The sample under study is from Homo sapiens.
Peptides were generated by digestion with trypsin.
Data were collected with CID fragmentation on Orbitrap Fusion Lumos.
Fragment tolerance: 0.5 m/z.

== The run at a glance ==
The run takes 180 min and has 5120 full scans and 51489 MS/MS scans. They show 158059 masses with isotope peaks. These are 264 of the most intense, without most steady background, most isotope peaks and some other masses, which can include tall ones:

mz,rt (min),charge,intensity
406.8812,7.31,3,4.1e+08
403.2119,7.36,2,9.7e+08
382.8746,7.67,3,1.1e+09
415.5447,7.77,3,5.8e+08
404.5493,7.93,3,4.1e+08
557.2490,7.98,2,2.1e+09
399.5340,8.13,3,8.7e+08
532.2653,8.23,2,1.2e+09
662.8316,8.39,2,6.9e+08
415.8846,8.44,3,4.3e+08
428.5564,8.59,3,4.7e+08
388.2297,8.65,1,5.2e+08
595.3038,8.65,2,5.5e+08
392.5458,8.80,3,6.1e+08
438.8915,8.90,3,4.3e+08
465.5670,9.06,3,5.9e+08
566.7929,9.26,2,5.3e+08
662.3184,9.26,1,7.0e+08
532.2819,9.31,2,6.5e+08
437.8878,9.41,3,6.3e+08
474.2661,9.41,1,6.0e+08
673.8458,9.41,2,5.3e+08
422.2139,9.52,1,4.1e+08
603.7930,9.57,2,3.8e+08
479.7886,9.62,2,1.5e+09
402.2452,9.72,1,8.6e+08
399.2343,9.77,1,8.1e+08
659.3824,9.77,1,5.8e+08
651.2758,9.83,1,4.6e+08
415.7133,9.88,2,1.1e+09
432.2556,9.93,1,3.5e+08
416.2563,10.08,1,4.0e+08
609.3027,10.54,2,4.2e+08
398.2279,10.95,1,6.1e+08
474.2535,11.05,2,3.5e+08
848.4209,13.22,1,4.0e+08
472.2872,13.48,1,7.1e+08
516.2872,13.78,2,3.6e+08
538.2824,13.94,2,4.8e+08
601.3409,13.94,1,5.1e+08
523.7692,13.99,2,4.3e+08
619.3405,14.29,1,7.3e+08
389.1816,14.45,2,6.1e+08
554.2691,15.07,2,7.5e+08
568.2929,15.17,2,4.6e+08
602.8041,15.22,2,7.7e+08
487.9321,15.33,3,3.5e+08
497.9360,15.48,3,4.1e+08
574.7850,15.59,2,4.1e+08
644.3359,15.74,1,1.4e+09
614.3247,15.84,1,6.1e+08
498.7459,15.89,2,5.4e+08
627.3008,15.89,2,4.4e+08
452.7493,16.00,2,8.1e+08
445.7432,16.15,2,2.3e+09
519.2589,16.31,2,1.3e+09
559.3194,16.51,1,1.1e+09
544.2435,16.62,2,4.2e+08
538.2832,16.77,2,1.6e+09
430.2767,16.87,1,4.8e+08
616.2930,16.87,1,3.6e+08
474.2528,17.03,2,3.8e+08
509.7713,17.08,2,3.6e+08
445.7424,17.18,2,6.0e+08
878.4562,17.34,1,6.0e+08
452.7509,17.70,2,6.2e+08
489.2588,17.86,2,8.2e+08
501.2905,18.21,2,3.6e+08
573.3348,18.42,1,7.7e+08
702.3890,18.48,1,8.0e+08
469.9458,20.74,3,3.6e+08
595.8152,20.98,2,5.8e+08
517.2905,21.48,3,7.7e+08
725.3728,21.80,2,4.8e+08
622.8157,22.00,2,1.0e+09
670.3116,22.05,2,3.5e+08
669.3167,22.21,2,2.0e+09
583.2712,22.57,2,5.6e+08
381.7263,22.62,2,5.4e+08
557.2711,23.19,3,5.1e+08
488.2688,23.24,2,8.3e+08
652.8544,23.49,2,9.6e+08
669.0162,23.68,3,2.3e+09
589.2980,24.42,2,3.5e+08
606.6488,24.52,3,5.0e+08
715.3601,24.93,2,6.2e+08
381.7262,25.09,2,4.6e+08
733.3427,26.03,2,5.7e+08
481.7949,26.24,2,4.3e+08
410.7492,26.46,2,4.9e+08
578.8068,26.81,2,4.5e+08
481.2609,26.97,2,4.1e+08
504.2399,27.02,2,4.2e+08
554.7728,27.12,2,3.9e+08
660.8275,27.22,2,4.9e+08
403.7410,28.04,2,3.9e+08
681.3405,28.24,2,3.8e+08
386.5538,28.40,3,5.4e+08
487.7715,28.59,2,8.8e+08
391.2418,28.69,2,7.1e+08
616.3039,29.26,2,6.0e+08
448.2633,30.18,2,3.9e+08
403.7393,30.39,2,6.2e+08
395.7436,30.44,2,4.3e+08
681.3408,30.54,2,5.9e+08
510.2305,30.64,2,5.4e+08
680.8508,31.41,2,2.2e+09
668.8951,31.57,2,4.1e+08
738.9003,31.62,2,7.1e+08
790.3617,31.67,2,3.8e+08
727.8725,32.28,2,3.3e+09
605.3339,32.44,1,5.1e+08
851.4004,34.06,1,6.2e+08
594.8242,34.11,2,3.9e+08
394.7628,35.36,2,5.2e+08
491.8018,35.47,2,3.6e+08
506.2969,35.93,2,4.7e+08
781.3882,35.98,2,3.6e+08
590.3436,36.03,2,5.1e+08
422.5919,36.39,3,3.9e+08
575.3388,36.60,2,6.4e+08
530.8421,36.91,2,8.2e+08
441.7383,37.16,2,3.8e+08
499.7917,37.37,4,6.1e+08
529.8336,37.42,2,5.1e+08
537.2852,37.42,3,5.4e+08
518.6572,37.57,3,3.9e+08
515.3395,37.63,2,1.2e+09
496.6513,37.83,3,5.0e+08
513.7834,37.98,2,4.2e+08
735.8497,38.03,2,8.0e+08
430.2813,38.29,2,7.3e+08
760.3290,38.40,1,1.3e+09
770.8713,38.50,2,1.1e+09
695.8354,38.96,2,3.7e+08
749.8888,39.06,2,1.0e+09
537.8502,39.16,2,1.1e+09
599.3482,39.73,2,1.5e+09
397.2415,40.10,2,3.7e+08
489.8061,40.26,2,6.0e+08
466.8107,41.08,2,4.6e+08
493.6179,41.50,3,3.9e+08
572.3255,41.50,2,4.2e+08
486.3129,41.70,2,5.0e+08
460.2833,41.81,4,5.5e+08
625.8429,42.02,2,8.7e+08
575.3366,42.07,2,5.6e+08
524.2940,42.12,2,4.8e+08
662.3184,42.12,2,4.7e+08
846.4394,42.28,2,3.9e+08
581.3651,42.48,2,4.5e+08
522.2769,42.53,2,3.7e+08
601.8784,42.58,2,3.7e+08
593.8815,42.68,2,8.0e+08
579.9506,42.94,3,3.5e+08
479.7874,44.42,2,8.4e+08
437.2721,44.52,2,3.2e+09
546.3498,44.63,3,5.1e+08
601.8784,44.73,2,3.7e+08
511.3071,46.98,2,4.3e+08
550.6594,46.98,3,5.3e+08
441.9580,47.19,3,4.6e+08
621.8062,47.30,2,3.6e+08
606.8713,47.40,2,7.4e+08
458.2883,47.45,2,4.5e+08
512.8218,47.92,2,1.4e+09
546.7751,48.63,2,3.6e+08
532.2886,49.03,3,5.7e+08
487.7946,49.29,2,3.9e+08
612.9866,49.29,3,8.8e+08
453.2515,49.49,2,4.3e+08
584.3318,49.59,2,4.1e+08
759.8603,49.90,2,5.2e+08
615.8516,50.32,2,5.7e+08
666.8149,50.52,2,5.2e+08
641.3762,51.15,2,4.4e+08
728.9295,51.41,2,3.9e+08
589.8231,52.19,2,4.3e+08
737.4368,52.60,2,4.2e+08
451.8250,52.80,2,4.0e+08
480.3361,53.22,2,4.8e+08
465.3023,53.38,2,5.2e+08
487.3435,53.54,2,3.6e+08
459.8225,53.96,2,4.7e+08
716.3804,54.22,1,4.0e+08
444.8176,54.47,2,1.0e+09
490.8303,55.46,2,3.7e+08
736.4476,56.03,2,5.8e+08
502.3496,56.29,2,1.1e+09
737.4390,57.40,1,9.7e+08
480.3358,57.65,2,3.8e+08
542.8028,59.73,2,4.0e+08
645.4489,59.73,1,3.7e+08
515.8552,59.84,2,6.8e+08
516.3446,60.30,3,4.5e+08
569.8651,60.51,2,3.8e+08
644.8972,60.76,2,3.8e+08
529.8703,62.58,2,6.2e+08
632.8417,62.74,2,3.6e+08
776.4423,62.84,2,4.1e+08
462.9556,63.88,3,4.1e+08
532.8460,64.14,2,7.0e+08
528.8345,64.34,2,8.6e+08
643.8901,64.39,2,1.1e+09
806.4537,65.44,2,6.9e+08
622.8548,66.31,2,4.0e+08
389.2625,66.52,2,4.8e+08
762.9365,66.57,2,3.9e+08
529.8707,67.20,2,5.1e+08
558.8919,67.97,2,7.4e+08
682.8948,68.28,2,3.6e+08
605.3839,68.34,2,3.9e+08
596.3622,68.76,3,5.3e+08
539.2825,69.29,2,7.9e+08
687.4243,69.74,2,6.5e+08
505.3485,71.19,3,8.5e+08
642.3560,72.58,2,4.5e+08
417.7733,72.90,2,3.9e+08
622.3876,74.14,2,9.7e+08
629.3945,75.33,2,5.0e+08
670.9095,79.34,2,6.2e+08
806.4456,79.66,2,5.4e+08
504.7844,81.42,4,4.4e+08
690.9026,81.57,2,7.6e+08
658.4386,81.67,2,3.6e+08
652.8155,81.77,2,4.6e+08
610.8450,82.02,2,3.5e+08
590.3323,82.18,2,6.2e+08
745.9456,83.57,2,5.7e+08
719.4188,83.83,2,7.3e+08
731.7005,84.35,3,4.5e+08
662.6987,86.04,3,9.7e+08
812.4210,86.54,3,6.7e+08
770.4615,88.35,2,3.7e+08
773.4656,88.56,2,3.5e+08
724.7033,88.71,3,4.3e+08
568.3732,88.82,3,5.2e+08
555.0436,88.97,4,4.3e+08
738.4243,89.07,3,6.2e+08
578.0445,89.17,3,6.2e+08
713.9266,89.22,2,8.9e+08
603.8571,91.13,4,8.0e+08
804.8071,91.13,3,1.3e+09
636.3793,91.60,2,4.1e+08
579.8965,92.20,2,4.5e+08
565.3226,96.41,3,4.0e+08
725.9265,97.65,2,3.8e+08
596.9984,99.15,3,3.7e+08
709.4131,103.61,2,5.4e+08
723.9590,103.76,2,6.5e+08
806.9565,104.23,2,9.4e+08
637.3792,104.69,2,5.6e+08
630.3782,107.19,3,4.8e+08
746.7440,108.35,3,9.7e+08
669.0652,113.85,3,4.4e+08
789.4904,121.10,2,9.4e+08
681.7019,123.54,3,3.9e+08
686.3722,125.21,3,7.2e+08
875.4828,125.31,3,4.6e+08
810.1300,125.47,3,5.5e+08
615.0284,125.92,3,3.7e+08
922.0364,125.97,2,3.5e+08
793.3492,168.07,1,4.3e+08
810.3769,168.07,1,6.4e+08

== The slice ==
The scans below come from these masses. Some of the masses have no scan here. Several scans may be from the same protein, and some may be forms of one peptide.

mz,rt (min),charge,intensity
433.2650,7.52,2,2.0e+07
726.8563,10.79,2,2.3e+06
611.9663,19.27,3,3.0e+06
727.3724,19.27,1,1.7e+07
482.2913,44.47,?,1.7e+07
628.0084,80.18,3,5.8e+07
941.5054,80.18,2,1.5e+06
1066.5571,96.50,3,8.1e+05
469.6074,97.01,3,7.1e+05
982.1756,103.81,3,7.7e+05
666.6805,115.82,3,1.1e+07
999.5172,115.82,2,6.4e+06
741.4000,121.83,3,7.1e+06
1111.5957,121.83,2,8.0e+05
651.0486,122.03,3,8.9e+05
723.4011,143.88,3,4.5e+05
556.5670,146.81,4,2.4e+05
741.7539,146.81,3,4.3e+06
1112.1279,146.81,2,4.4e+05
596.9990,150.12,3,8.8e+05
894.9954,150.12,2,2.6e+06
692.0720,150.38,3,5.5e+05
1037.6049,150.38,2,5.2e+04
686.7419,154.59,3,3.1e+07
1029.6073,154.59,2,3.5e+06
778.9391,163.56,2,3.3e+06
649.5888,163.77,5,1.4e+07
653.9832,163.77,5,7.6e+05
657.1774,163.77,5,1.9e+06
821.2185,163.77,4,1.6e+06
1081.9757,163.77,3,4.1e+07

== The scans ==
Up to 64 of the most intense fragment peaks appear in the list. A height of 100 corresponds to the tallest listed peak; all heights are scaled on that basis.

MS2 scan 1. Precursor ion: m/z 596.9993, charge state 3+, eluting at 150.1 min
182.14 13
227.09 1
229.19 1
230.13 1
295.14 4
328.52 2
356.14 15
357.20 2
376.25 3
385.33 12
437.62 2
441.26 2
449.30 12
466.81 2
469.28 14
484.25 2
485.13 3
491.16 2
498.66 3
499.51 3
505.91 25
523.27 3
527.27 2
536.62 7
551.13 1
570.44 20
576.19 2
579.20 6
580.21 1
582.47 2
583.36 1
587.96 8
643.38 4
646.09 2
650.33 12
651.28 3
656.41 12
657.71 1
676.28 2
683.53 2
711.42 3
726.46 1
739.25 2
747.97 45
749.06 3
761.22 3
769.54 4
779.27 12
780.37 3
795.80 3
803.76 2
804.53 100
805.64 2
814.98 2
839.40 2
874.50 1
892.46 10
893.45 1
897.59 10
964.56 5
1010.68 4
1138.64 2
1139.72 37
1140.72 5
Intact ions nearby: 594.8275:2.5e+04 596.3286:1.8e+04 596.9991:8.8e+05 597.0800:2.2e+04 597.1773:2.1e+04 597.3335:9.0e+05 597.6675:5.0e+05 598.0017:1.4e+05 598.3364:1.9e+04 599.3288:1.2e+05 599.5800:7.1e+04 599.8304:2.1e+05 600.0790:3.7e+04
Best candidate: (tmt)-ALLELQLEPEELY
Conf.: 0.99
Protein: Elongation factor 2 (EEF2, P13639)
Fragment assignments: 182.14 is y1+ | 295.14 is y2+ | 385.33 is b5++ | 449.30 is b6++ | 505.91 is b7++ | 527.27 is b3+ | 570.44 is b8++ | 650.33 is y5+ | 651.28 is y5+ iso1 | 656.41 is b4+ | 747.97 is b11++ | 769.54 is b5+ | 779.27 is y6+ | 780.37 is y6+ iso1 | 804.53 is b12++ | 892.46 is y7+ | 893.45 is y7+ iso1 | 897.59 is b6+ | 1010.68 is b7+ | 1139.72 is b8+ | 1140.72 is b8+ iso1

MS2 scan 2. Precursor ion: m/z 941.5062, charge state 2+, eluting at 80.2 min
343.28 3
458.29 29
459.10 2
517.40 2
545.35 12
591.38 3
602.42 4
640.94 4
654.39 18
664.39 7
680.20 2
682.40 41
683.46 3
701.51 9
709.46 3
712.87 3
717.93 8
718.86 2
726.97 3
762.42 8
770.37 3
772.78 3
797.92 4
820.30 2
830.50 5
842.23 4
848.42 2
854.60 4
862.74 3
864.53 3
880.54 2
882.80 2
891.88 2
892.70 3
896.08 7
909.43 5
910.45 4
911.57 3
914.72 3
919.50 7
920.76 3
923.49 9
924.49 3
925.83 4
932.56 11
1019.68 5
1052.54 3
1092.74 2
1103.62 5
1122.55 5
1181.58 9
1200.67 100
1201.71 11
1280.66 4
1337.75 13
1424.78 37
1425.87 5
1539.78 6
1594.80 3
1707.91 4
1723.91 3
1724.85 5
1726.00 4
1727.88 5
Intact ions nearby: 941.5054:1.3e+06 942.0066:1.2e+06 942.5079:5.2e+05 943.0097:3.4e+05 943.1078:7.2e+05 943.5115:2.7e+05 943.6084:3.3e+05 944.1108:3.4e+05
Best candidate: (tmt)-LDSHPC(cam)LEVTAAALR
Conf.: 0.99
Protein: Aminopeptidase B (RNPEP, Q9H4A4)
Fragment assignments: 343.28 is b1+ | 458.29 is b2+ | 459.10 is b2+ iso1 | 517.40 is a3+ | 545.35 is b3+ | 602.42 is y6+ | 654.39 is a4+ | 664.39 is b4-H2O+ | 682.40 is b4+ | 701.51 is y7+ | 712.87 is y13++ | 762.42 is b12++ or b5-NH3+ | 770.37 is y14++ | 830.50 is y8+ | 932.56 is p-H2O++ | 1052.54 is b7+ | 1103.62 is y10+ | 1181.58 is b8+ | 1200.67 is y11+ | 1201.71 is y11+ iso1 | 1280.66 is b9+ | 1337.75 is y12+ | 1424.78 is y13+ | 1425.87 is y13+ iso1 | 1539.78 is y14+ | 1594.80 is b13+ | 1707.91 is b14+

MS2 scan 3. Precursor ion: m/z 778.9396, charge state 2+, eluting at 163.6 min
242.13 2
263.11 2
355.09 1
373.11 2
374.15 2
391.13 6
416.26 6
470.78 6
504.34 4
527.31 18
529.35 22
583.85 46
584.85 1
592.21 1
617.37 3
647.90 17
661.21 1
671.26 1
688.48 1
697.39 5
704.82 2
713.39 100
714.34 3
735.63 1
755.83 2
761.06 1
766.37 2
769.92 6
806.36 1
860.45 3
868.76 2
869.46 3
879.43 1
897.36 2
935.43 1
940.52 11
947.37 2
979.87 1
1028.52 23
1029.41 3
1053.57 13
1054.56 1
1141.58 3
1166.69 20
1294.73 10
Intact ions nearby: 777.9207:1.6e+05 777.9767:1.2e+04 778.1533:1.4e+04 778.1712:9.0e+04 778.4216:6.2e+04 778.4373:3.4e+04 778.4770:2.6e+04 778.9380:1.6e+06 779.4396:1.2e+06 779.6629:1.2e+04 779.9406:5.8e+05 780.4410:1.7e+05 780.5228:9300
Best candidate: (tmt)-WLPAGDALLQMI
Conf.: 0.99
Protein: Elongation factor 2 (EEF2, P13639)
Fragment assignments: 263.11 is y2+ | 373.11 is y3-H2O+ | 391.13 is y3+ | 416.26 is b1+ | 504.34 is y4+ | 529.35 is b2+ | 617.37 is y5+ | 697.39 is b4+ | 769.92 is p-H2O++ | 860.45 is y8+ | 869.46 is b6+ | 940.52 is b7+ | 1028.52 is y10+ | 1029.41 is y10+ iso1 | 1053.57 is b8+ | 1054.56 is b8+ iso1 | 1141.58 is y11+ | 1166.69 is b9+ | 1294.73 is b10+

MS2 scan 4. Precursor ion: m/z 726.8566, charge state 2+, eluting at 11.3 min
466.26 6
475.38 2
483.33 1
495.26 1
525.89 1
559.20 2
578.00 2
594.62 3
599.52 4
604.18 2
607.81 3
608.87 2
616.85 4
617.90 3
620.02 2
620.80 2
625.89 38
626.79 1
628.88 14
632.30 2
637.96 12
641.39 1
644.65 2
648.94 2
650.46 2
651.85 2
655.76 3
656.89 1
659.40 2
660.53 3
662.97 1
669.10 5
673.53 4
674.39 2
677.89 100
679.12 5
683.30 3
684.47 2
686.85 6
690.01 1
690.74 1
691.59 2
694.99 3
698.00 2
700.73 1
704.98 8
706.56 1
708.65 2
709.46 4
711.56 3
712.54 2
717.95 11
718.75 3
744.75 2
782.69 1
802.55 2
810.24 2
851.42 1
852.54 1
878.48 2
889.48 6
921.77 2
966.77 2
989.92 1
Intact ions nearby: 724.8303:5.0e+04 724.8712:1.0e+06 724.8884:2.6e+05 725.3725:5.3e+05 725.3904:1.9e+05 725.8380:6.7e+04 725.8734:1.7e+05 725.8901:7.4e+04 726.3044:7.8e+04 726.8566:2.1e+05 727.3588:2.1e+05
Best candidate: none found

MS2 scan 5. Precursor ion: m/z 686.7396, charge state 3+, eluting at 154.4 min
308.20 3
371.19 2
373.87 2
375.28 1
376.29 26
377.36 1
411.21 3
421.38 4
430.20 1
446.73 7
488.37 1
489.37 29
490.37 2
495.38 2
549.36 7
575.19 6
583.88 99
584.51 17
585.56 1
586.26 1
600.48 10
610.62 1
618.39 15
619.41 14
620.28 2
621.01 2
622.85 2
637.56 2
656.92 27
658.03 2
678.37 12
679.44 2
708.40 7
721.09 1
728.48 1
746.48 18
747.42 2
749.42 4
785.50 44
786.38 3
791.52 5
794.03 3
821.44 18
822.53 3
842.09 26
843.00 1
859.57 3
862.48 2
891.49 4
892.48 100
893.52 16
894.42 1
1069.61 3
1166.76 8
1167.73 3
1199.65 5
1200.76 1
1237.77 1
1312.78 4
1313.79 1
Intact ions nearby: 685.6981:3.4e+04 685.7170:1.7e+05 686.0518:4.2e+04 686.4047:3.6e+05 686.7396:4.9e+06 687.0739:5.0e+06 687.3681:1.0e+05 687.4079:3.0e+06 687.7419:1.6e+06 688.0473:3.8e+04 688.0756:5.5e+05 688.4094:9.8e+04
Best candidate: (tmt)-FMEAIAPPLLQELK(tmt)
Conf.: 0.99
Protein: Fatty acid synthase (FASN, P49327)
Fragment assignments: 373.87 is y4++ | 376.29 is y1+ | 489.37 is y2+ | 495.38 is b7++ | 583.88 is y8++ | 600.48 is b9++ | 618.39 is y3+ | 656.92 is b10++ | 708.40 is b4+ | 746.48 is y4+ | 747.42 is y4+ iso1 | 785.50 is b12++ | 821.44 is b5+ | 822.53 is b5+ iso1 | 859.57 is y5+ | 892.48 is b6+ | 893.52 is b6+ iso1 | 1069.61 is y7+ | 1166.76 is y8+ | 1167.73 is y8+ iso1 | 1199.65 is b9+ | 1200.76 is b9+ iso1 | 1237.77 is y9+ | 1312.78 is b10+ | 1313.79 is b10+ iso1

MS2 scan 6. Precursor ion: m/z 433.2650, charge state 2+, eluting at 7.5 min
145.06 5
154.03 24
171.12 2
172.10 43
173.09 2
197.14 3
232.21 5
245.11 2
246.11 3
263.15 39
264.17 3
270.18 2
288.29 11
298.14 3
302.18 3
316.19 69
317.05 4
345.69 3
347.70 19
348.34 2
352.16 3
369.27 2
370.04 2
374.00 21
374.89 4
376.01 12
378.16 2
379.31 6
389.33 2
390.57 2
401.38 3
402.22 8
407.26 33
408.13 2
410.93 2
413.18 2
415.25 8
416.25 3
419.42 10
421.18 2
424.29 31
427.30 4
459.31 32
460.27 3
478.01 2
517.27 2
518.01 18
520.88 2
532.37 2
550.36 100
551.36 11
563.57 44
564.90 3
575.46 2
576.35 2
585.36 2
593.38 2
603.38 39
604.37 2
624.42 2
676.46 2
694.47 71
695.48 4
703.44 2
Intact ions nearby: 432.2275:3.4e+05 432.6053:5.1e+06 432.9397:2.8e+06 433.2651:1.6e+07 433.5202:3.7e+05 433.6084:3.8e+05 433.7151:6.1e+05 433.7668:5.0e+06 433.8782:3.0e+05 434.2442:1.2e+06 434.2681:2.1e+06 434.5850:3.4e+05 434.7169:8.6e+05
Best candidate: no peptide assigned

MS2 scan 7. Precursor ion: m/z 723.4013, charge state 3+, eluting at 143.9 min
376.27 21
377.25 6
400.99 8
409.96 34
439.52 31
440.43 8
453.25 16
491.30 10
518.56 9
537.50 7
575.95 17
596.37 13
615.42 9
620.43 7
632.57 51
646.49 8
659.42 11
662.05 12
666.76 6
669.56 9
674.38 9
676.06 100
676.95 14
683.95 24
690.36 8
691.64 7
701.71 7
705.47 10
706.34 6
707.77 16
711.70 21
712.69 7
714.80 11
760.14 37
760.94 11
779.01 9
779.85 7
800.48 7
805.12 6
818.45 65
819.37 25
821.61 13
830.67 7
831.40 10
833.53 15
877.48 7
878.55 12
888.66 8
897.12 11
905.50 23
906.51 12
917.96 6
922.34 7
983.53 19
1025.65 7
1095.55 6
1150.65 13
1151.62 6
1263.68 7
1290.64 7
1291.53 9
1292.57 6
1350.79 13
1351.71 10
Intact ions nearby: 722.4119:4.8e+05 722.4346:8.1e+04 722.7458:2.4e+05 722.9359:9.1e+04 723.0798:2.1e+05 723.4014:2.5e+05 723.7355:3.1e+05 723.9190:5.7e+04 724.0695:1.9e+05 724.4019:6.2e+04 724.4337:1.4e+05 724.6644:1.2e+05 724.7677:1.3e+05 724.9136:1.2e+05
Best candidate: (tmt)-LSPFFTLDLSPTEDK(tmt)
Conf.: 0.99
Protein: Rho GTPase-activating protein 32 (ARHGAP32, A7KAX9)
Fragment assignments: 376.27 is y1+ | 377.25 is y1+ iso1 | 409.96 is y5++ | 453.25 is y6++ | 491.30 is y2+ | 518.56 is b7++ | 575.95 is b8++ | 620.43 is y3+ | 632.57 is b9++ | 674.38 is b4+ or y10++ | 676.06 is b10++ | 800.48 is y5-H2O+ | 818.45 is y5+ | 819.37 is y5+ iso1 | 821.61 is y12++ or b5+ | 830.67 is b13-H2O++ | 897.12 is b14++ | 905.50 is y6+ | 906.51 is y6+ iso1 | 1150.65 is b8+ | 1151.62 is b8+ iso1 | 1263.68 is b9+ | 1350.79 is b10+ | 1351.71 is b10+ iso1

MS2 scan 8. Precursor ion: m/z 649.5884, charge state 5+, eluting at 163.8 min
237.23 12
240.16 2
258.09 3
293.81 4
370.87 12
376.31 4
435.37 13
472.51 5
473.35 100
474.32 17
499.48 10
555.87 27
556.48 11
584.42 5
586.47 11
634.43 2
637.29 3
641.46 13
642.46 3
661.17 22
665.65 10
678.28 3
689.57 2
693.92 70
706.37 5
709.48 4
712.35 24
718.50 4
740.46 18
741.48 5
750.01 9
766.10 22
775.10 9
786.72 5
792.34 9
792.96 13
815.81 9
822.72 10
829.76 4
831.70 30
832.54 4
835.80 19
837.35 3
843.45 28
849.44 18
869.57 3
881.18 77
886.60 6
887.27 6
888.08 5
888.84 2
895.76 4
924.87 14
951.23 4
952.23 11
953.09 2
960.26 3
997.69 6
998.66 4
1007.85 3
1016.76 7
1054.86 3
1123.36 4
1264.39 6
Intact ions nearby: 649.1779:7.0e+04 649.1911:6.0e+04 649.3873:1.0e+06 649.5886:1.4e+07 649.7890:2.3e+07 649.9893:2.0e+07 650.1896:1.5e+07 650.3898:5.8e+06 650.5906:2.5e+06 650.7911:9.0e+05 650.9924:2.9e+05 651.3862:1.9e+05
Best candidate: (tmt)-ALGLGVEQLPVVFEDVVLHQATILPK(tmt)
Conf.: 0.90
Protein: Fatty acid synthase (FASN, P49327)
Fragment assignments: 237.23 is y2++ | 293.81 is y3++ | 370.87 is b6++ | 376.31 is y1+ | 435.37 is b7++ | 473.35 is y2+ | 474.32 is y2+ iso1 | 499.48 is b8++ | 555.87 is b9++ | 584.42 is b4+ | 586.47 is y3+ | 641.46 is b5+ | 642.46 is b5+ iso1 | 712.35 is y17+++ | 740.46 is b6+ | 741.48 is b6+ iso1 | 750.01 is y18+++ | 835.80 is y20+++ | 869.57 is b7+ | 997.69 is b8+ | 998.66 is b8+ iso1 | 1054.86 is b18++ | 1123.36 is b19++

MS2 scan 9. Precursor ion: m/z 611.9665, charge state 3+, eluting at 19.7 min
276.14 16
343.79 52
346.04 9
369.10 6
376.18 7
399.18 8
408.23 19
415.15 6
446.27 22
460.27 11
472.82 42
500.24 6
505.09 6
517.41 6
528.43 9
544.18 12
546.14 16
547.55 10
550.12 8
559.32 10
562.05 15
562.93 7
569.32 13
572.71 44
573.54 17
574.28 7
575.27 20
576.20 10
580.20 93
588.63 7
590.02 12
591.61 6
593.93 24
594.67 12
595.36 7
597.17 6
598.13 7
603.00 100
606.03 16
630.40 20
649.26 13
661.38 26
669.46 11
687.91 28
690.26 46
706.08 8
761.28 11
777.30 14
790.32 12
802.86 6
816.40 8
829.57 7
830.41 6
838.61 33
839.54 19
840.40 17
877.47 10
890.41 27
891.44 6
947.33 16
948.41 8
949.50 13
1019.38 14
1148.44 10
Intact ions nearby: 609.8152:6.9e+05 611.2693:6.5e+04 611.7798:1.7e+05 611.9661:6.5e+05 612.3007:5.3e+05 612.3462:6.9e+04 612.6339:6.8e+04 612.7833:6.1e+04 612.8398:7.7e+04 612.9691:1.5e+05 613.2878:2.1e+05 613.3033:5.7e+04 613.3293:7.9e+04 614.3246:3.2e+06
Best candidate: (tmt)-DDDDAEEEGPK(tmt)R
Conf.: 0.99
Protein: Ribosome quality control complex subunit TCF25 (TCF25, Q9BQ70)
Fragment assignments: 343.79 is y4++ | 408.23 is y5++ | 460.27 is b2+ | 472.82 is y6++ | 528.43 is y7-H2O++ | 572.71 is y8++ | 575.27 is b3+ | 576.20 is b3+ iso1 | 603.00 is b9++ | 606.03 is p-H2O+++ | 630.40 is y9++ | 669.46 is y4-NH3+ | 687.91 is y10++ | 690.26 is b4+ | 761.28 is b5+ | 890.41 is b6+ | 891.44 is b6+ iso1 | 1019.38 is b7+ | 1148.44 is b8+

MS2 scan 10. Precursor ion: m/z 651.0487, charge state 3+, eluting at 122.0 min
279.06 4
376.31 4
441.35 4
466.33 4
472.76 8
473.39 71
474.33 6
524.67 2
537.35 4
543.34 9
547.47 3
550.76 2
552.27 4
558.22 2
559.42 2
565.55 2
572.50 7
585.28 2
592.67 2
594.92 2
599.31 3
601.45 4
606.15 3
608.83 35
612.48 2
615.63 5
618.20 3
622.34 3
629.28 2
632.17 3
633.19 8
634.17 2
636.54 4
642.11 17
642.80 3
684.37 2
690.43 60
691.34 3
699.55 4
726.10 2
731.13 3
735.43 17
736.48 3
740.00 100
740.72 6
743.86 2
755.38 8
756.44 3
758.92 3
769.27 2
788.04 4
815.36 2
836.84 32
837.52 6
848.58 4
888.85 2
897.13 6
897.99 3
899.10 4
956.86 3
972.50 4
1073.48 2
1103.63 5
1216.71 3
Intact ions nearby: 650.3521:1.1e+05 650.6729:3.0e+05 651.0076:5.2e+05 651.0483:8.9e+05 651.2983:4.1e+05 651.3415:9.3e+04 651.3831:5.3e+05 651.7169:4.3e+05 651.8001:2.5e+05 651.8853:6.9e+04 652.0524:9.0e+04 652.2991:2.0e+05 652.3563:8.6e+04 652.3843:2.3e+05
Best candidate: (tmt)-LALDTC(cam)SIIYVPK(tmt)
Conf.: 0.99
Protein: Actin filament-associated protein 1-like 1 (AFAP1L1, Q8TED9)
Fragment assignments: 376.31 is y1+ | 472.76 is y6-NH3++ or y6-H2O++ | 473.39 is y2+ | 474.33 is y2+ iso1 | 543.34 is b8-H2O++ | 572.50 is y3+ | 608.83 is b9++ | 690.43 is b10++ | 735.43 is y4+ | 736.48 is y4+ iso1 | 740.00 is b11++ | 848.58 is y5+ | 972.50 is b7-H2O+ | 1103.63 is b8+ | 1216.71 is b9+

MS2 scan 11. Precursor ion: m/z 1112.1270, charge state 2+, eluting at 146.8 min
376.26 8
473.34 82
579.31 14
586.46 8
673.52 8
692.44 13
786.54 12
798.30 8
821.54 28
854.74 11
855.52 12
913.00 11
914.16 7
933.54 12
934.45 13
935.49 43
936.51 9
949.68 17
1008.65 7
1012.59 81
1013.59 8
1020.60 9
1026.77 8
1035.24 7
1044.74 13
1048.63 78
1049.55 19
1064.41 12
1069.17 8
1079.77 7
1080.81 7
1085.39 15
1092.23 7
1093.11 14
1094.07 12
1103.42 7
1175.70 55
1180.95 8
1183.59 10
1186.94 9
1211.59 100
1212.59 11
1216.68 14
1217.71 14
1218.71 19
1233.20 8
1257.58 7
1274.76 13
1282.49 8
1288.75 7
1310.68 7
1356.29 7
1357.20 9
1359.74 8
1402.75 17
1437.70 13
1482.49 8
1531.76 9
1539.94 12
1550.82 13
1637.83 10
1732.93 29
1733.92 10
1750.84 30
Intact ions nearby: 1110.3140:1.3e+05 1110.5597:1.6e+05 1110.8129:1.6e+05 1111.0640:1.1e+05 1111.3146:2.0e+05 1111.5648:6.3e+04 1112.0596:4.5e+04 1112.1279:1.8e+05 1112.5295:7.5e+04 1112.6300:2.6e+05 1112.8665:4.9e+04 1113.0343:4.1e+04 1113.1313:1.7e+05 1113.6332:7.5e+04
Best candidate: (tmt)-WYLENIYPELSIPK(tmt)
Conf.: 0.99
Protein: Polypeptide N-acetylgalactosaminyltransferase 14 (GALNT14, Q96FL9)
Fragment assignments: 376.26 is y1+ | 473.34 is y2+ | 579.31 is b2+ | 586.46 is y3+ | 673.52 is y4+ | 692.44 is b3+ | 786.54 is y5+ | 821.54 is b4+ | 935.49 is b5+ | 936.51 is b5+ iso1 | 1012.59 is y7+ | 1013.59 is y7+ iso1 | 1020.60 is a6+ | 1048.63 is b6+ | 1049.55 is b6+ iso1 | 1175.70 is y8+ | 1211.59 is b7+ | 1212.59 is b7+ iso1 | 1288.75 is y9+ | 1402.75 is y10+ | 1437.70 is b9+ | 1531.76 is y11+ | 1550.82 is b10+ | 1637.83 is b11+ | 1732.93 is b12-H2O+ | 1750.84 is b12+

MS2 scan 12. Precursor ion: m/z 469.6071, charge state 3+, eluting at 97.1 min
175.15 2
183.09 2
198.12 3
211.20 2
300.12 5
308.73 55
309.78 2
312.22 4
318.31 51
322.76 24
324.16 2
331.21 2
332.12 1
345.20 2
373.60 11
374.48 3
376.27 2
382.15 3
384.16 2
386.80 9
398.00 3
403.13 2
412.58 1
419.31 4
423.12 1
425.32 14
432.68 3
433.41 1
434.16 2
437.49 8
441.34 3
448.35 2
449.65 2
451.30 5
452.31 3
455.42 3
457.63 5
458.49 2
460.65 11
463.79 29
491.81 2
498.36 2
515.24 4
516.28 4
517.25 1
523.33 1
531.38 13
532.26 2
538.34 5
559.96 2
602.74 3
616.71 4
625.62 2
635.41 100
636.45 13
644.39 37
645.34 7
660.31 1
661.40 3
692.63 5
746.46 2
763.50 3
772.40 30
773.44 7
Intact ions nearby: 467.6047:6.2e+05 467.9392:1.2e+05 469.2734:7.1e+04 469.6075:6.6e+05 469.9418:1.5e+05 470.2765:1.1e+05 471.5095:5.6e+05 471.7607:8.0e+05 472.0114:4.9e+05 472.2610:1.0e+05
Best candidate: (tmt)-DWLQPLLHR
Conf.: 0.99
Protein: Polypeptide N-acetylgalactosaminyltransferase 14 (GALNT14, Q96FL9)
Fragment assignments: 312.22 is y2+ | 318.31 is y5++ | 322.76 is b3++ | 345.20 is b1+ | 386.80 is b4++ | 425.32 is y3+ | 463.79 is p-H2O+++ | 531.38 is b2+ | 532.26 is b2+ iso1 | 538.34 is y4+ | 635.41 is y5+ | 636.45 is y5+ iso1 | 644.39 is b3+ | 645.34 is b3+ iso1 | 746.46 is y6-NH3+ | 763.50 is y6+ | 772.40 is b4+ | 773.44 is b4+ iso1

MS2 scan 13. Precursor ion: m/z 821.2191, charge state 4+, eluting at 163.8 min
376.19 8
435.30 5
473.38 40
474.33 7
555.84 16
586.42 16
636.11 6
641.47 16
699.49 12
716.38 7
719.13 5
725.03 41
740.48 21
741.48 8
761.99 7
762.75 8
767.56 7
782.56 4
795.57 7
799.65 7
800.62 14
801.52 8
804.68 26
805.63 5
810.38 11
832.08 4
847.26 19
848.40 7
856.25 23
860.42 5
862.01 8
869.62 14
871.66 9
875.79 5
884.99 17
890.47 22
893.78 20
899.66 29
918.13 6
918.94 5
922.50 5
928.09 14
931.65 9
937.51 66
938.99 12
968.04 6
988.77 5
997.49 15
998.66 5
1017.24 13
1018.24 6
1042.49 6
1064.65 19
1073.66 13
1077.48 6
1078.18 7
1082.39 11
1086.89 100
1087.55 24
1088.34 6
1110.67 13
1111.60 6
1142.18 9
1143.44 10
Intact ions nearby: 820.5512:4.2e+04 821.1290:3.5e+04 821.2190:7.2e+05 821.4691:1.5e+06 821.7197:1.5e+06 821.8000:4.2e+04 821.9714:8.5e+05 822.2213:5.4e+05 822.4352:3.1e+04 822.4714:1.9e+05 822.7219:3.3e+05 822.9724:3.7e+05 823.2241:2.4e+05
Relative to scan 8, the neutral mass is about 37.94 Da heavier. Shared peaks include that scan's b5+, b6+, b7+, b8+, y1+, y2+ and y3+. Shifted by that mass, divided by the ion's charge: scan 8's b18++ to 1073.66, b19++ to 1142.18, y17+++ to 725.03, y18+++ to 762.75.
Best candidate: (tmt)-ALGLGVEQLPVVFEDVVLHQATILPK(tmt) + a calcium ion in place of two protons (+37.947 Da) (site open)
Conf.: 0.90
Protein: Fatty acid synthase (FASN, P49327)
Fragment assignments: 376.19 is y1+ | 473.38 is y2+ | 474.33 is y2+ iso1 | 586.42 is y3+ | 641.47 is b5+ | 699.49 is y4+ | 725.03 is y17+++ | 740.48 is b6+ | 741.48 is b6+ iso1 | 762.75 is y18+++ | 782.56 is y5-H2O+ | 800.62 is y5+ | 801.52 is y5+ iso1 | 869.62 is b7+ | 871.66 is y6+ | 918.13 is b15++ | 938.99 is y14++ | 997.49 is b8+ | 998.66 is b8+ iso1 | 1017.24 is b17++ | 1064.65 is b18-H2O++ | 1073.66 is b18++ | 1086.89 is y17++ | 1110.67 is b9+ | 1111.60 is b9+ iso1 | 1142.18 is b19++ | 1143.44 is y18++

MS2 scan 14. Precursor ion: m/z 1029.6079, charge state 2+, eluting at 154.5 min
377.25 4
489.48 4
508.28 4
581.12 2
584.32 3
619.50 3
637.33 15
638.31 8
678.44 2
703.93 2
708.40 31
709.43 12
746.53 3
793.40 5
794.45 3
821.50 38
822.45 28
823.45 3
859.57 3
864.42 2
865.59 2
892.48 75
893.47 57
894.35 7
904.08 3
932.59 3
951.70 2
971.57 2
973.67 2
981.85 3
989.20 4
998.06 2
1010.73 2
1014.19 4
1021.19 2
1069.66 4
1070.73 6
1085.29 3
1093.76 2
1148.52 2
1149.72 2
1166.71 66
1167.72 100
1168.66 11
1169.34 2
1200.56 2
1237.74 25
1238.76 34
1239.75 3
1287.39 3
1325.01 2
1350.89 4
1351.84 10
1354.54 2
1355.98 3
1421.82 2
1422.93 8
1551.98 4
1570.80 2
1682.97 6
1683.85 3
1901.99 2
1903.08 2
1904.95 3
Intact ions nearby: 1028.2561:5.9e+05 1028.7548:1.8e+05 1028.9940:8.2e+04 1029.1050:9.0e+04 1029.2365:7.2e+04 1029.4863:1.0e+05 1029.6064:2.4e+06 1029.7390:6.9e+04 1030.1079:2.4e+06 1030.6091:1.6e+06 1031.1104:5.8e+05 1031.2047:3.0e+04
Same neutral mass as scan 5, at another charge and at about the same time. The peaks in common include scan 5's b5+, b6+, y2+, y4+, y5+, y7+, y8+ and y9+.
Best candidate: (tmt)-FMEAIAPPLLQELK(tmt)
Conf.: 0.99
Protein: Fatty acid synthase (FASN, P49327)
Fragment assignments: 377.25 is b1+ | 489.48 is y2+ | 508.28 is b2+ | 637.33 is b3+ | 708.40 is b4+ | 709.43 is b4+ iso1 | 746.53 is y4+ | 793.40 is a5+ | 821.50 is b5+ | 859.57 is y5+ | 864.42 is a6+ | 892.48 is b6+ | 971.57 is b7-H2O+ | 1069.66 is y7+ | 1149.72 is y8-NH3+ | 1166.71 is y8+ | 1237.74 is y9+ | 1350.89 is y10+ | 1422.93 is b11-H2O+ | 1551.98 is b12-H2O+ | 1682.97 is b13+ | 1683.85 is b13+ iso1

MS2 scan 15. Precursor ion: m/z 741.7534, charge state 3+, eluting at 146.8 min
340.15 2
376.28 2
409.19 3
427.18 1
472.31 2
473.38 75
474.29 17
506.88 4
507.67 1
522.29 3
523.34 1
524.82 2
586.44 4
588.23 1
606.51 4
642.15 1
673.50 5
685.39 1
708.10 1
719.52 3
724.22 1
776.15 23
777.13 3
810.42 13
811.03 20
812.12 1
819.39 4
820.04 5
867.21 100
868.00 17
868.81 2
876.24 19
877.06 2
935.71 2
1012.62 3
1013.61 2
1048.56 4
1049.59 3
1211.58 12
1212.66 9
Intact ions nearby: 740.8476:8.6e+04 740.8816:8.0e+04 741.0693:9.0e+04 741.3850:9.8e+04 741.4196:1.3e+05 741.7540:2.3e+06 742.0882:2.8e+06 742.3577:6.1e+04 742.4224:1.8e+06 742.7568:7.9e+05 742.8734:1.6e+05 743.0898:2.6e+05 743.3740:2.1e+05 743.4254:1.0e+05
Same neutral mass as scan 11, in a different charge state and at about the same time. Shared peaks include scan 11's b6+, b7+, y1+, y2+, y3+, y4+ and y7+.
Best candidate: (tmt)-WYLENIYPELSIPK(tmt)
Conf.: 0.99
Protein: Polypeptide N-acetylgalactosaminyltransferase 14 (GALNT14, Q96FL9)
Fragment assignments: 376.28 is y1+ | 473.38 is y2+ | 474.29 is y2+ iso1 | 506.88 is y7++ | 524.82 is b6++ | 586.44 is y3+ | 606.51 is b7++ | 673.50 is y4+ | 719.52 is b9++ | 776.15 is b10++ | 810.42 is b11-H2O++ | 819.39 is b11++ | 867.21 is b12-H2O++ | 876.24 is b12++ | 1012.62 is y7+ | 1013.61 is y7+ iso1 | 1048.56 is b6+ | 1049.59 is b6+ iso1 | 1211.58 is b7+ | 1212.66 is b7+ iso1

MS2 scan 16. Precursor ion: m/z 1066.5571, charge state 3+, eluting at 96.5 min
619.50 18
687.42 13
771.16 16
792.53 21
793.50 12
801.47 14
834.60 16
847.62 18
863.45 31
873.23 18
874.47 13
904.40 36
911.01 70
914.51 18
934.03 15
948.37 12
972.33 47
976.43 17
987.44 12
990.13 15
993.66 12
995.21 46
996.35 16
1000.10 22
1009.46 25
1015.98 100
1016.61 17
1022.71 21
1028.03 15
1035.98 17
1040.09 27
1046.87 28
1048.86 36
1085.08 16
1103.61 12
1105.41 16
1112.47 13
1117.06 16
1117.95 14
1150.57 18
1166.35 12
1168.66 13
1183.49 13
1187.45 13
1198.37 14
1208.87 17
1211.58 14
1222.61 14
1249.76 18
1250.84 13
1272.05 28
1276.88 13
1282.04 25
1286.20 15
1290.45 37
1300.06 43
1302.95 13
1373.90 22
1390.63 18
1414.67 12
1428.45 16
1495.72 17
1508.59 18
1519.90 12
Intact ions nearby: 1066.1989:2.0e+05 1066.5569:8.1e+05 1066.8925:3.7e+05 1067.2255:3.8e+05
Best candidate: (tmt)-LYLDELEGGGNPGASC(cam)K(tmt)DTSGEIK(tmt)
Conf.: 0.90
Protein: Golgi-associated PDZ and coiled-coil motif-containing protein (GOPC, Q9HD26)
Fragment assignments: 619.50 is b3+ | 863.45 is y6+ or b5+ | 904.40 is y13++ | 976.43 is b6+ | 990.13 is y15++ | 1046.87 is y17++ | 1105.41 is b7+ | 1290.45 is y21++ or b21++ | 1390.63 is b11+ | 1428.45 is y23++ | 1495.72 is y9+

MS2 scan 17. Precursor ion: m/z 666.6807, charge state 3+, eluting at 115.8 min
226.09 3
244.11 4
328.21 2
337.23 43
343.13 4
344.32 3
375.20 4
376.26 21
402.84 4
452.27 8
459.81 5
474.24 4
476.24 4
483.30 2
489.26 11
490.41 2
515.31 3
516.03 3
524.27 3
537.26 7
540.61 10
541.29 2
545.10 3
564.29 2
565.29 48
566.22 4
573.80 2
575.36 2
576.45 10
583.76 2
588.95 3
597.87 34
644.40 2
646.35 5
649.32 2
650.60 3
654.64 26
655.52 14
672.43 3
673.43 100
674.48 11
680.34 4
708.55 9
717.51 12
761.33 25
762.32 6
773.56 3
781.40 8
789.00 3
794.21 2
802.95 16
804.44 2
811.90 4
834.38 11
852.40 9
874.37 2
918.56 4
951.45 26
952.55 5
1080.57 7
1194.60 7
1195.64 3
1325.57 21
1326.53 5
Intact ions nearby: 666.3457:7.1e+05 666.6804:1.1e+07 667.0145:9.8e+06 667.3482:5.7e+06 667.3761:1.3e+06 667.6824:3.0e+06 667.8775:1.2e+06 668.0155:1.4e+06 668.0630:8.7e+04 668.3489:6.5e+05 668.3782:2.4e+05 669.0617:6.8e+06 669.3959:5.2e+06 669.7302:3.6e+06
Best candidate: (tmt)-AC(triox)LDTAVENMPSLK(tmt)
Conf.: 0.85
Protein: Fatty acid synthase (FASN, P49327)
Fragment assignments: 337.23 is y4++ | 376.26 is y1+ | 402.84 is y5++ | 452.27 is b2+ | 459.81 is y6++ | 476.24 is b7++ | 489.26 is y2+ | 490.41 is y2+ iso1 | 515.31 is y7-H2O++ | 524.27 is y7++ | 537.26 is a3+ | 540.61 is b8++ | 565.29 is b3+ | 566.22 is b3+ iso1 | 573.80 is y8++ | 576.45 is y3+ | 597.87 is b9++ | 673.43 is y4+ | 674.48 is y4+ iso1 | 680.34 is b4+ | 708.55 is y11-H2O++ | 717.51 is y11++ | 781.40 is b5+ | 802.95 is b13-H2O++ | 804.44 is y5+ | 811.90 is b13++ | 834.38 is b6-H2O+ | 852.40 is b6+ | 918.56 is y6+ | 951.45 is b7+ | 952.55 is b7+ iso1 | 1080.57 is b8+ | 1194.60 is b9+ | 1195.64 is b9+ iso1 | 1325.57 is b10+ | 1326.53 is b10+ iso1

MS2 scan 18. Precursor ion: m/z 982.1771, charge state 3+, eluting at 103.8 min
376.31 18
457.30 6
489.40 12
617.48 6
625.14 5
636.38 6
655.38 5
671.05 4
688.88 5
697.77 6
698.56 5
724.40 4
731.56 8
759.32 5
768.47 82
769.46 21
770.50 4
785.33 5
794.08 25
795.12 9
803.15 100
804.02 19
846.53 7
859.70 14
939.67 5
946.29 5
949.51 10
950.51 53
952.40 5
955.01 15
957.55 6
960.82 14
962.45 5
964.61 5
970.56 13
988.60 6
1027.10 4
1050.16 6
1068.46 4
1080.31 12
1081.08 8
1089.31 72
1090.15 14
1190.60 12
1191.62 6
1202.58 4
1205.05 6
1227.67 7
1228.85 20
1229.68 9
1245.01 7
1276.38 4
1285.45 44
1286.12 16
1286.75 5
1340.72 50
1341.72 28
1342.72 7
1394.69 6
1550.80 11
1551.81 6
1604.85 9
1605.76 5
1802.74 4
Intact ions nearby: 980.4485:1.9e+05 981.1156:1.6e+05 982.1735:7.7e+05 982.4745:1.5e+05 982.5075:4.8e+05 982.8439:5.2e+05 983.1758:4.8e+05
Best candidate: (tmt)-VGAPTIPDSC(cam)LPLGM(ox)SQEDNQLK(tmt)
Conf.: 0.99
Protein: Polyribonucleotide 5'-hydroxyl-kinase Clp1 (CLP1, Q92989)
Fragment assignments: 376.31 is y1+ | 457.30 is b3+ | 489.40 is y2+ | 617.48 is y3+ | 655.38 is b5+ | 671.05 is b11++ | 697.77 is y10++ | 731.56 is y4+ | 768.47 is b6+ | 769.46 is b6+ iso1 | 794.08 is y12-H2O++ | 803.15 is y12++ | 846.53 is y5+ | 859.70 is y13++ | 939.67 is y14++ | 957.55 is y6-H2O+ | 1050.16 is b18++ | 1080.31 is y17-H2O++ | 1089.31 is y17++ | 1190.60 is y8+ | 1191.62 is y8+ iso1 | 1227.67 is b10+ | 1228.85 is b21++ | 1276.38 is b22-H2O++ | 1285.45 is b22++ | 1340.72 is b11+ | 1341.72 is b11+ iso1 | 1394.69 is y10+ | 1550.80 is b13+ | 1551.81 is b13+ iso1 | 1604.85 is y12+ | 1605.76 is y12+ iso1

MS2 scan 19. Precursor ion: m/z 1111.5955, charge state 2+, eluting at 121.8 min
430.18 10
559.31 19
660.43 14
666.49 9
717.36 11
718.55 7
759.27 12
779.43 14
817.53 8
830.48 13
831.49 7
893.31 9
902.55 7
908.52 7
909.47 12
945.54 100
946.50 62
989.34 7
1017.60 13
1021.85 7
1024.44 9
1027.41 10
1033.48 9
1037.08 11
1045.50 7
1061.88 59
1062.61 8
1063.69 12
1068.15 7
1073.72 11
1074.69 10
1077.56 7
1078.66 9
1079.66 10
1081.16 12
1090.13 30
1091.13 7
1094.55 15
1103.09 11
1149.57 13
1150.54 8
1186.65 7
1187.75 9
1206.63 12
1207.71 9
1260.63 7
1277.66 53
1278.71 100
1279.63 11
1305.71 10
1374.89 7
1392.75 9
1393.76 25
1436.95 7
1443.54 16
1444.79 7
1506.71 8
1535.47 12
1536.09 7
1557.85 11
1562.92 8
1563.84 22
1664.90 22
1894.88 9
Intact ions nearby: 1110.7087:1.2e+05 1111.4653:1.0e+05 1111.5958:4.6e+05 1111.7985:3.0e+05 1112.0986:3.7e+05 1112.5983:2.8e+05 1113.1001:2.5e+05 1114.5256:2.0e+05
Best candidate: (tmt)-VTETGLDAGLQELSYLQR
Conf.: 0.99
Protein: F-box/LRR-repeat protein 12 (FBXL12, Q9NXK8)
Fragment assignments: 430.18 is b2+ | 559.31 is b3+ | 660.43 is b4+ | 666.49 is y5+ | 717.36 is b5+ | 779.43 is y6+ | 830.48 is b6+ | 831.49 is b6+ iso1 | 908.52 is y7+ | 945.54 is b7+ | 946.50 is b7+ iso1 | 1045.50 is a9+ | 1149.57 is y9+ | 1150.54 is y9+ iso1 | 1186.65 is b10+ | 1206.63 is y10+ | 1207.71 is y10+ iso1 | 1260.63 is y11-NH3+ | 1277.66 is y11+ | 1392.75 is y12+ | 1562.92 is y14+

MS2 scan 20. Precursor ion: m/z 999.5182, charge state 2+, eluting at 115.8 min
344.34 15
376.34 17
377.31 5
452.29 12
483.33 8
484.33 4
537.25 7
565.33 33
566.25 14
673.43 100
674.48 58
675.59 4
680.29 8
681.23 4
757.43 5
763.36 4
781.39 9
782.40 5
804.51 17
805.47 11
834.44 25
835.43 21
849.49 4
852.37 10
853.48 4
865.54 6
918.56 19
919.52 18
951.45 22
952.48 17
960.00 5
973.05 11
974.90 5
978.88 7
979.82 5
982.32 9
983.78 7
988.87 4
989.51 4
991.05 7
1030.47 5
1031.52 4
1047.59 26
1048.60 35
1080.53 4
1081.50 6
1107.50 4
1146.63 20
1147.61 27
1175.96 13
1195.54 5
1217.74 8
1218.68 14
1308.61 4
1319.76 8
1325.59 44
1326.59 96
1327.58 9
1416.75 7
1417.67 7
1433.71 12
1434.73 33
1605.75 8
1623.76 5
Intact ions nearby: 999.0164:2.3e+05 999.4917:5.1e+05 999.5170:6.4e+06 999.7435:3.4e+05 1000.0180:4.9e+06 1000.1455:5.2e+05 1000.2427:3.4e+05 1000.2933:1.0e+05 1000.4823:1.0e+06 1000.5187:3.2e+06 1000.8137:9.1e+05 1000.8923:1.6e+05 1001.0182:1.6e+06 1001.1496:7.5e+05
Same neutral mass as scan 17, at another charge and at about the same time. The peaks in common include that scan's b6+, b7+, b8+, b10+, y1+, y4+, y5+ and y6+.
Best candidate: (tmt)-AC(triox)LDTAVENMPSLK(tmt)
Conf.: 0.90
Protein: Fatty acid synthase (FASN, P49327)
Fragment assignments: 376.34 is y1+ | 377.31 is y1+ iso1 | 452.29 is b2+ | 537.25 is a3+ | 565.33 is b3+ | 566.25 is b3+ iso1 | 673.43 is y4+ | 674.48 is y4+ iso1 | 680.29 is b4+ | 681.23 is b4+ iso1 | 763.36 is b5-H2O+ | 781.39 is b5+ | 782.40 is b5+ iso1 | 804.51 is y5+ | 805.47 is y5+ iso1 | 834.44 is b6-H2O+ | 849.49 is y13++ | 852.37 is b6+ | 853.48 is b6+ iso1 | 918.56 is y6+ | 951.45 is b7+ | 1030.47 is y7-NH3+ | 1031.52 is y7-NH3+ iso1 | 1047.59 is y7+ | 1080.53 is b8+ | 1146.63 is y8+ | 1217.74 is y9+ | 1308.61 is b10-NH3+ | 1325.59 is b10+ | 1416.75 is y11-NH3+ | 1417.67 is y11-NH3+ iso1 | 1433.71 is y11+ | 1605.75 is b13-NH3+

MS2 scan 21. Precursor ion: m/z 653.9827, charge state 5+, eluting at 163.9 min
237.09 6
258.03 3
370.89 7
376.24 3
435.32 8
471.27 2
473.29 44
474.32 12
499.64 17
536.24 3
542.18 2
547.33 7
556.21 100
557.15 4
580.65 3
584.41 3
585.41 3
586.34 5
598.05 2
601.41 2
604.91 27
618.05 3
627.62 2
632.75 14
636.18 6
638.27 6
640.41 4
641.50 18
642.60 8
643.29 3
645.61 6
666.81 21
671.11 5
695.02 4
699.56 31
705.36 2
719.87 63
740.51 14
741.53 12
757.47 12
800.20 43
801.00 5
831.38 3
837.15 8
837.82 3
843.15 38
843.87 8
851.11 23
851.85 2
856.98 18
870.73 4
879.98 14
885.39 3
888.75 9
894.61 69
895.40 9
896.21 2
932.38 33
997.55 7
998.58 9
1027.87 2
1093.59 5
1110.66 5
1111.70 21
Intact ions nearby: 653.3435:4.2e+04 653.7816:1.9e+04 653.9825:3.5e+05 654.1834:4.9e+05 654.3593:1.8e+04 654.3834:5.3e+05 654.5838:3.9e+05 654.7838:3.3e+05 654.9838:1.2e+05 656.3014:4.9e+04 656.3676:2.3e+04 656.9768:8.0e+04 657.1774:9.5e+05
Best candidate: (tmt)-ALGLGVEQLPVVFEDVVLHQATILPK(tmt) with a sodium ion in place of a proton (+21.982 Da); the site is not settled
Conf.: 0.40
Protein: Fatty acid synthase (FASN, P49327), if the peptide is right
Fragment assignments: 376.24 is y1+ | 471.27 is b3+ | 473.29 is y2+ | 474.32 is y2+ iso1 | 584.41 is b4+ | 586.34 is y3+ | 641.50 is b5+ | 642.60 is b5+ iso1 | 699.56 is y4+ | 719.87 is y17+++ | 740.51 is b6+ | 757.47 is y18+++ | 800.20 is y19+++ | 843.15 is y20+++ | 997.55 is b8+ | 1110.66 is b9+

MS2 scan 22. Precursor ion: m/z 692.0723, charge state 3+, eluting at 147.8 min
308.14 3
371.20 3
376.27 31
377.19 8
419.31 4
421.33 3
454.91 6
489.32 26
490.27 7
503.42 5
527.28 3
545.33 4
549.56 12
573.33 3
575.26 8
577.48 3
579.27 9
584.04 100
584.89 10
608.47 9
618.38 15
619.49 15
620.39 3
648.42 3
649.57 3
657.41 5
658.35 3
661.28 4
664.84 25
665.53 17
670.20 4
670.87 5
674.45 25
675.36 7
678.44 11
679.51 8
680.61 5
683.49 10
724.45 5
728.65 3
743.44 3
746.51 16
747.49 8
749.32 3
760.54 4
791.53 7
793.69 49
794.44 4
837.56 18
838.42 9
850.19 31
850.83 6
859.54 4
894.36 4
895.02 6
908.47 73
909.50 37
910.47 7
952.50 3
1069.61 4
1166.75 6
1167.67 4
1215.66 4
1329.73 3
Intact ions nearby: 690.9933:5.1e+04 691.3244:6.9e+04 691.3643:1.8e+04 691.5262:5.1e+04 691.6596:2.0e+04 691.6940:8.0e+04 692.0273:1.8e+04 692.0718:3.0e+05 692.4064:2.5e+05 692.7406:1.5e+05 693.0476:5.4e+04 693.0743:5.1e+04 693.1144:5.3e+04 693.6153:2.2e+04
Relative to scan 14, this peptide measures about 15.99 Da heavier. The peaks in common include scan 14's y2+, y4+, y5+, y7+ and y8+. Shifted by that mass: that scan's b4+ to 724.45, b5+ to 837.56, b6+ to 908.47.
Best candidate: (tmt)-FM(ox)EAIAPPLLQELK(tmt)
Conf.: 0.99
Protein: Fatty acid synthase (FASN, P49327)
Fragment assignments: 376.27 is y1+ | 489.32 is y2+ | 490.27 is y2+ iso1 | 503.42 is b7++ | 584.04 is y8++ | 608.47 is b9++ | 618.38 is y3+ | 664.84 is b10++ | 724.45 is b4+ | 746.51 is y4+ | 747.49 is y4+ iso1 | 793.69 is b12++ | 837.56 is b5+ | 838.42 is b5+ iso1 | 850.19 is b13++ | 859.54 is y5+ | 908.47 is b6+ | 909.50 is b6+ iso1 | 1069.61 is y7+ | 1166.75 is y8+ | 1167.67 is y8+ iso1 | 1215.66 is b9+

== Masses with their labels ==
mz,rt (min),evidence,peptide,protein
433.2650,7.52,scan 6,not assigned,-
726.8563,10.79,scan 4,not assigned,-
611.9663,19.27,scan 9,(tmt)-DDDDAEEEGPK(tmt)R,TCF25
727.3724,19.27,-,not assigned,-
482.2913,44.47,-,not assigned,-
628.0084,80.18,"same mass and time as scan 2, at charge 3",(tmt)-LDSHPC(cam)LEVTAAALR,RNPEP
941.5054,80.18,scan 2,(tmt)-LDSHPC(cam)LEVTAAALR,RNPEP
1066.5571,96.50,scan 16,(tmt)-LYLDELEGGGNPGASC(cam)K(tmt)DTSGEIK(tmt),GOPC
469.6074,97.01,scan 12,(tmt)-DWLQPLLHR,GALNT14
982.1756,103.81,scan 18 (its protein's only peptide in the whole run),(tmt)-VGAPTIPDSC(cam)LPLGM(ox)SQEDNQLK(tmt),CLP1 (rests on one peptide)
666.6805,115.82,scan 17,(tmt)-AC(triox)LDTAVENMPSLK(tmt),FASN
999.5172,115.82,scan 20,(tmt)-AC(triox)LDTAVENMPSLK(tmt),FASN
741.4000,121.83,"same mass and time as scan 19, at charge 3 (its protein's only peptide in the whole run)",(tmt)-VTETGLDAGLQELSYLQR,FBXL12 (rests on one peptide)
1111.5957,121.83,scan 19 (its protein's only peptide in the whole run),(tmt)-VTETGLDAGLQELSYLQR,FBXL12 (rests on one peptide)
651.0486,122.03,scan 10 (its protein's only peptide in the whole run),(tmt)-LALDTC(cam)SIIYVPK(tmt),AFAP1L1 (rests on one peptide)
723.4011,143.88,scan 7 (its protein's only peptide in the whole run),(tmt)-LSPFFTLDLSPTEDK(tmt),ARHGAP32 (rests on one peptide)
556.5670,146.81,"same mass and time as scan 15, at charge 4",(tmt)-WYLENIYPELSIPK(tmt),GALNT14
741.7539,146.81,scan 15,(tmt)-WYLENIYPELSIPK(tmt),GALNT14
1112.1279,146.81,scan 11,(tmt)-WYLENIYPELSIPK(tmt),GALNT14
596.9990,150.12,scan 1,(tmt)-ALLELQLEPEELY,EEF2
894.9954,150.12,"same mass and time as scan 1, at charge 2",(tmt)-ALLELQLEPEELY,EEF2
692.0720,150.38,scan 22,(tmt)-FM(ox)EAIAPPLLQELK(tmt),FASN
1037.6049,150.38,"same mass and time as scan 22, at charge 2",(tmt)-FM(ox)EAIAPPLLQELK(tmt),FASN
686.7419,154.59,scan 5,(tmt)-FMEAIAPPLLQELK(tmt),FASN
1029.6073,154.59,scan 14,(tmt)-FMEAIAPPLLQELK(tmt),FASN
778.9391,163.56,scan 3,(tmt)-WLPAGDALLQMI,EEF2
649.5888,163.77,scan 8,(tmt)-ALGLGVEQLPVVFEDVVLHQATILPK(tmt),FASN
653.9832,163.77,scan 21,(tmt)-ALGLGVEQLPVVFEDVVLHQATILPK(tmt) with a sodium ion in place of a proton (+21.982 Da) (unlocalised) (only a guess),"FASN, if the peptide is right"
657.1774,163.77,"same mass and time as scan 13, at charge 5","(tmt)-ALGLGVEQLPVVFEDVVLHQATILPK(tmt) and a calcium ion in place of two protons (+37.947 Da), position not fixed by the fragments",FASN
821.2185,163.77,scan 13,"(tmt)-ALGLGVEQLPVVFEDVVLHQATILPK(tmt) plus a calcium ion in place of two protons (+37.947 Da), site not determined",FASN
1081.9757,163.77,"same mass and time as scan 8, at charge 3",(tmt)-ALGLGVEQLPVVFEDVVLHQATILPK(tmt),FASN

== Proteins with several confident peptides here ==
- Scans 1 and 3: 2 peptides of Elongation factor 2 (EEF2, P13639). These scans cover residues 163-175 and 343-354 of its 858 residues.
- Scans 5, 8, 13, 14, 17, 20 and 22: 3 peptides of Fatty acid synthase (FASN, P49327). These scans cover residues 686-699, 902-927 and 1226-1239 of its 2511 residues. Scan 21 may belong here too.
- Scans 11, 12 and 15: 2 peptides of Polypeptide N-acetylgalactosaminyltransferase 14 (GALNT14, Q96FL9). These scans cover residues 207-215 and 402-415 of its 552 residues.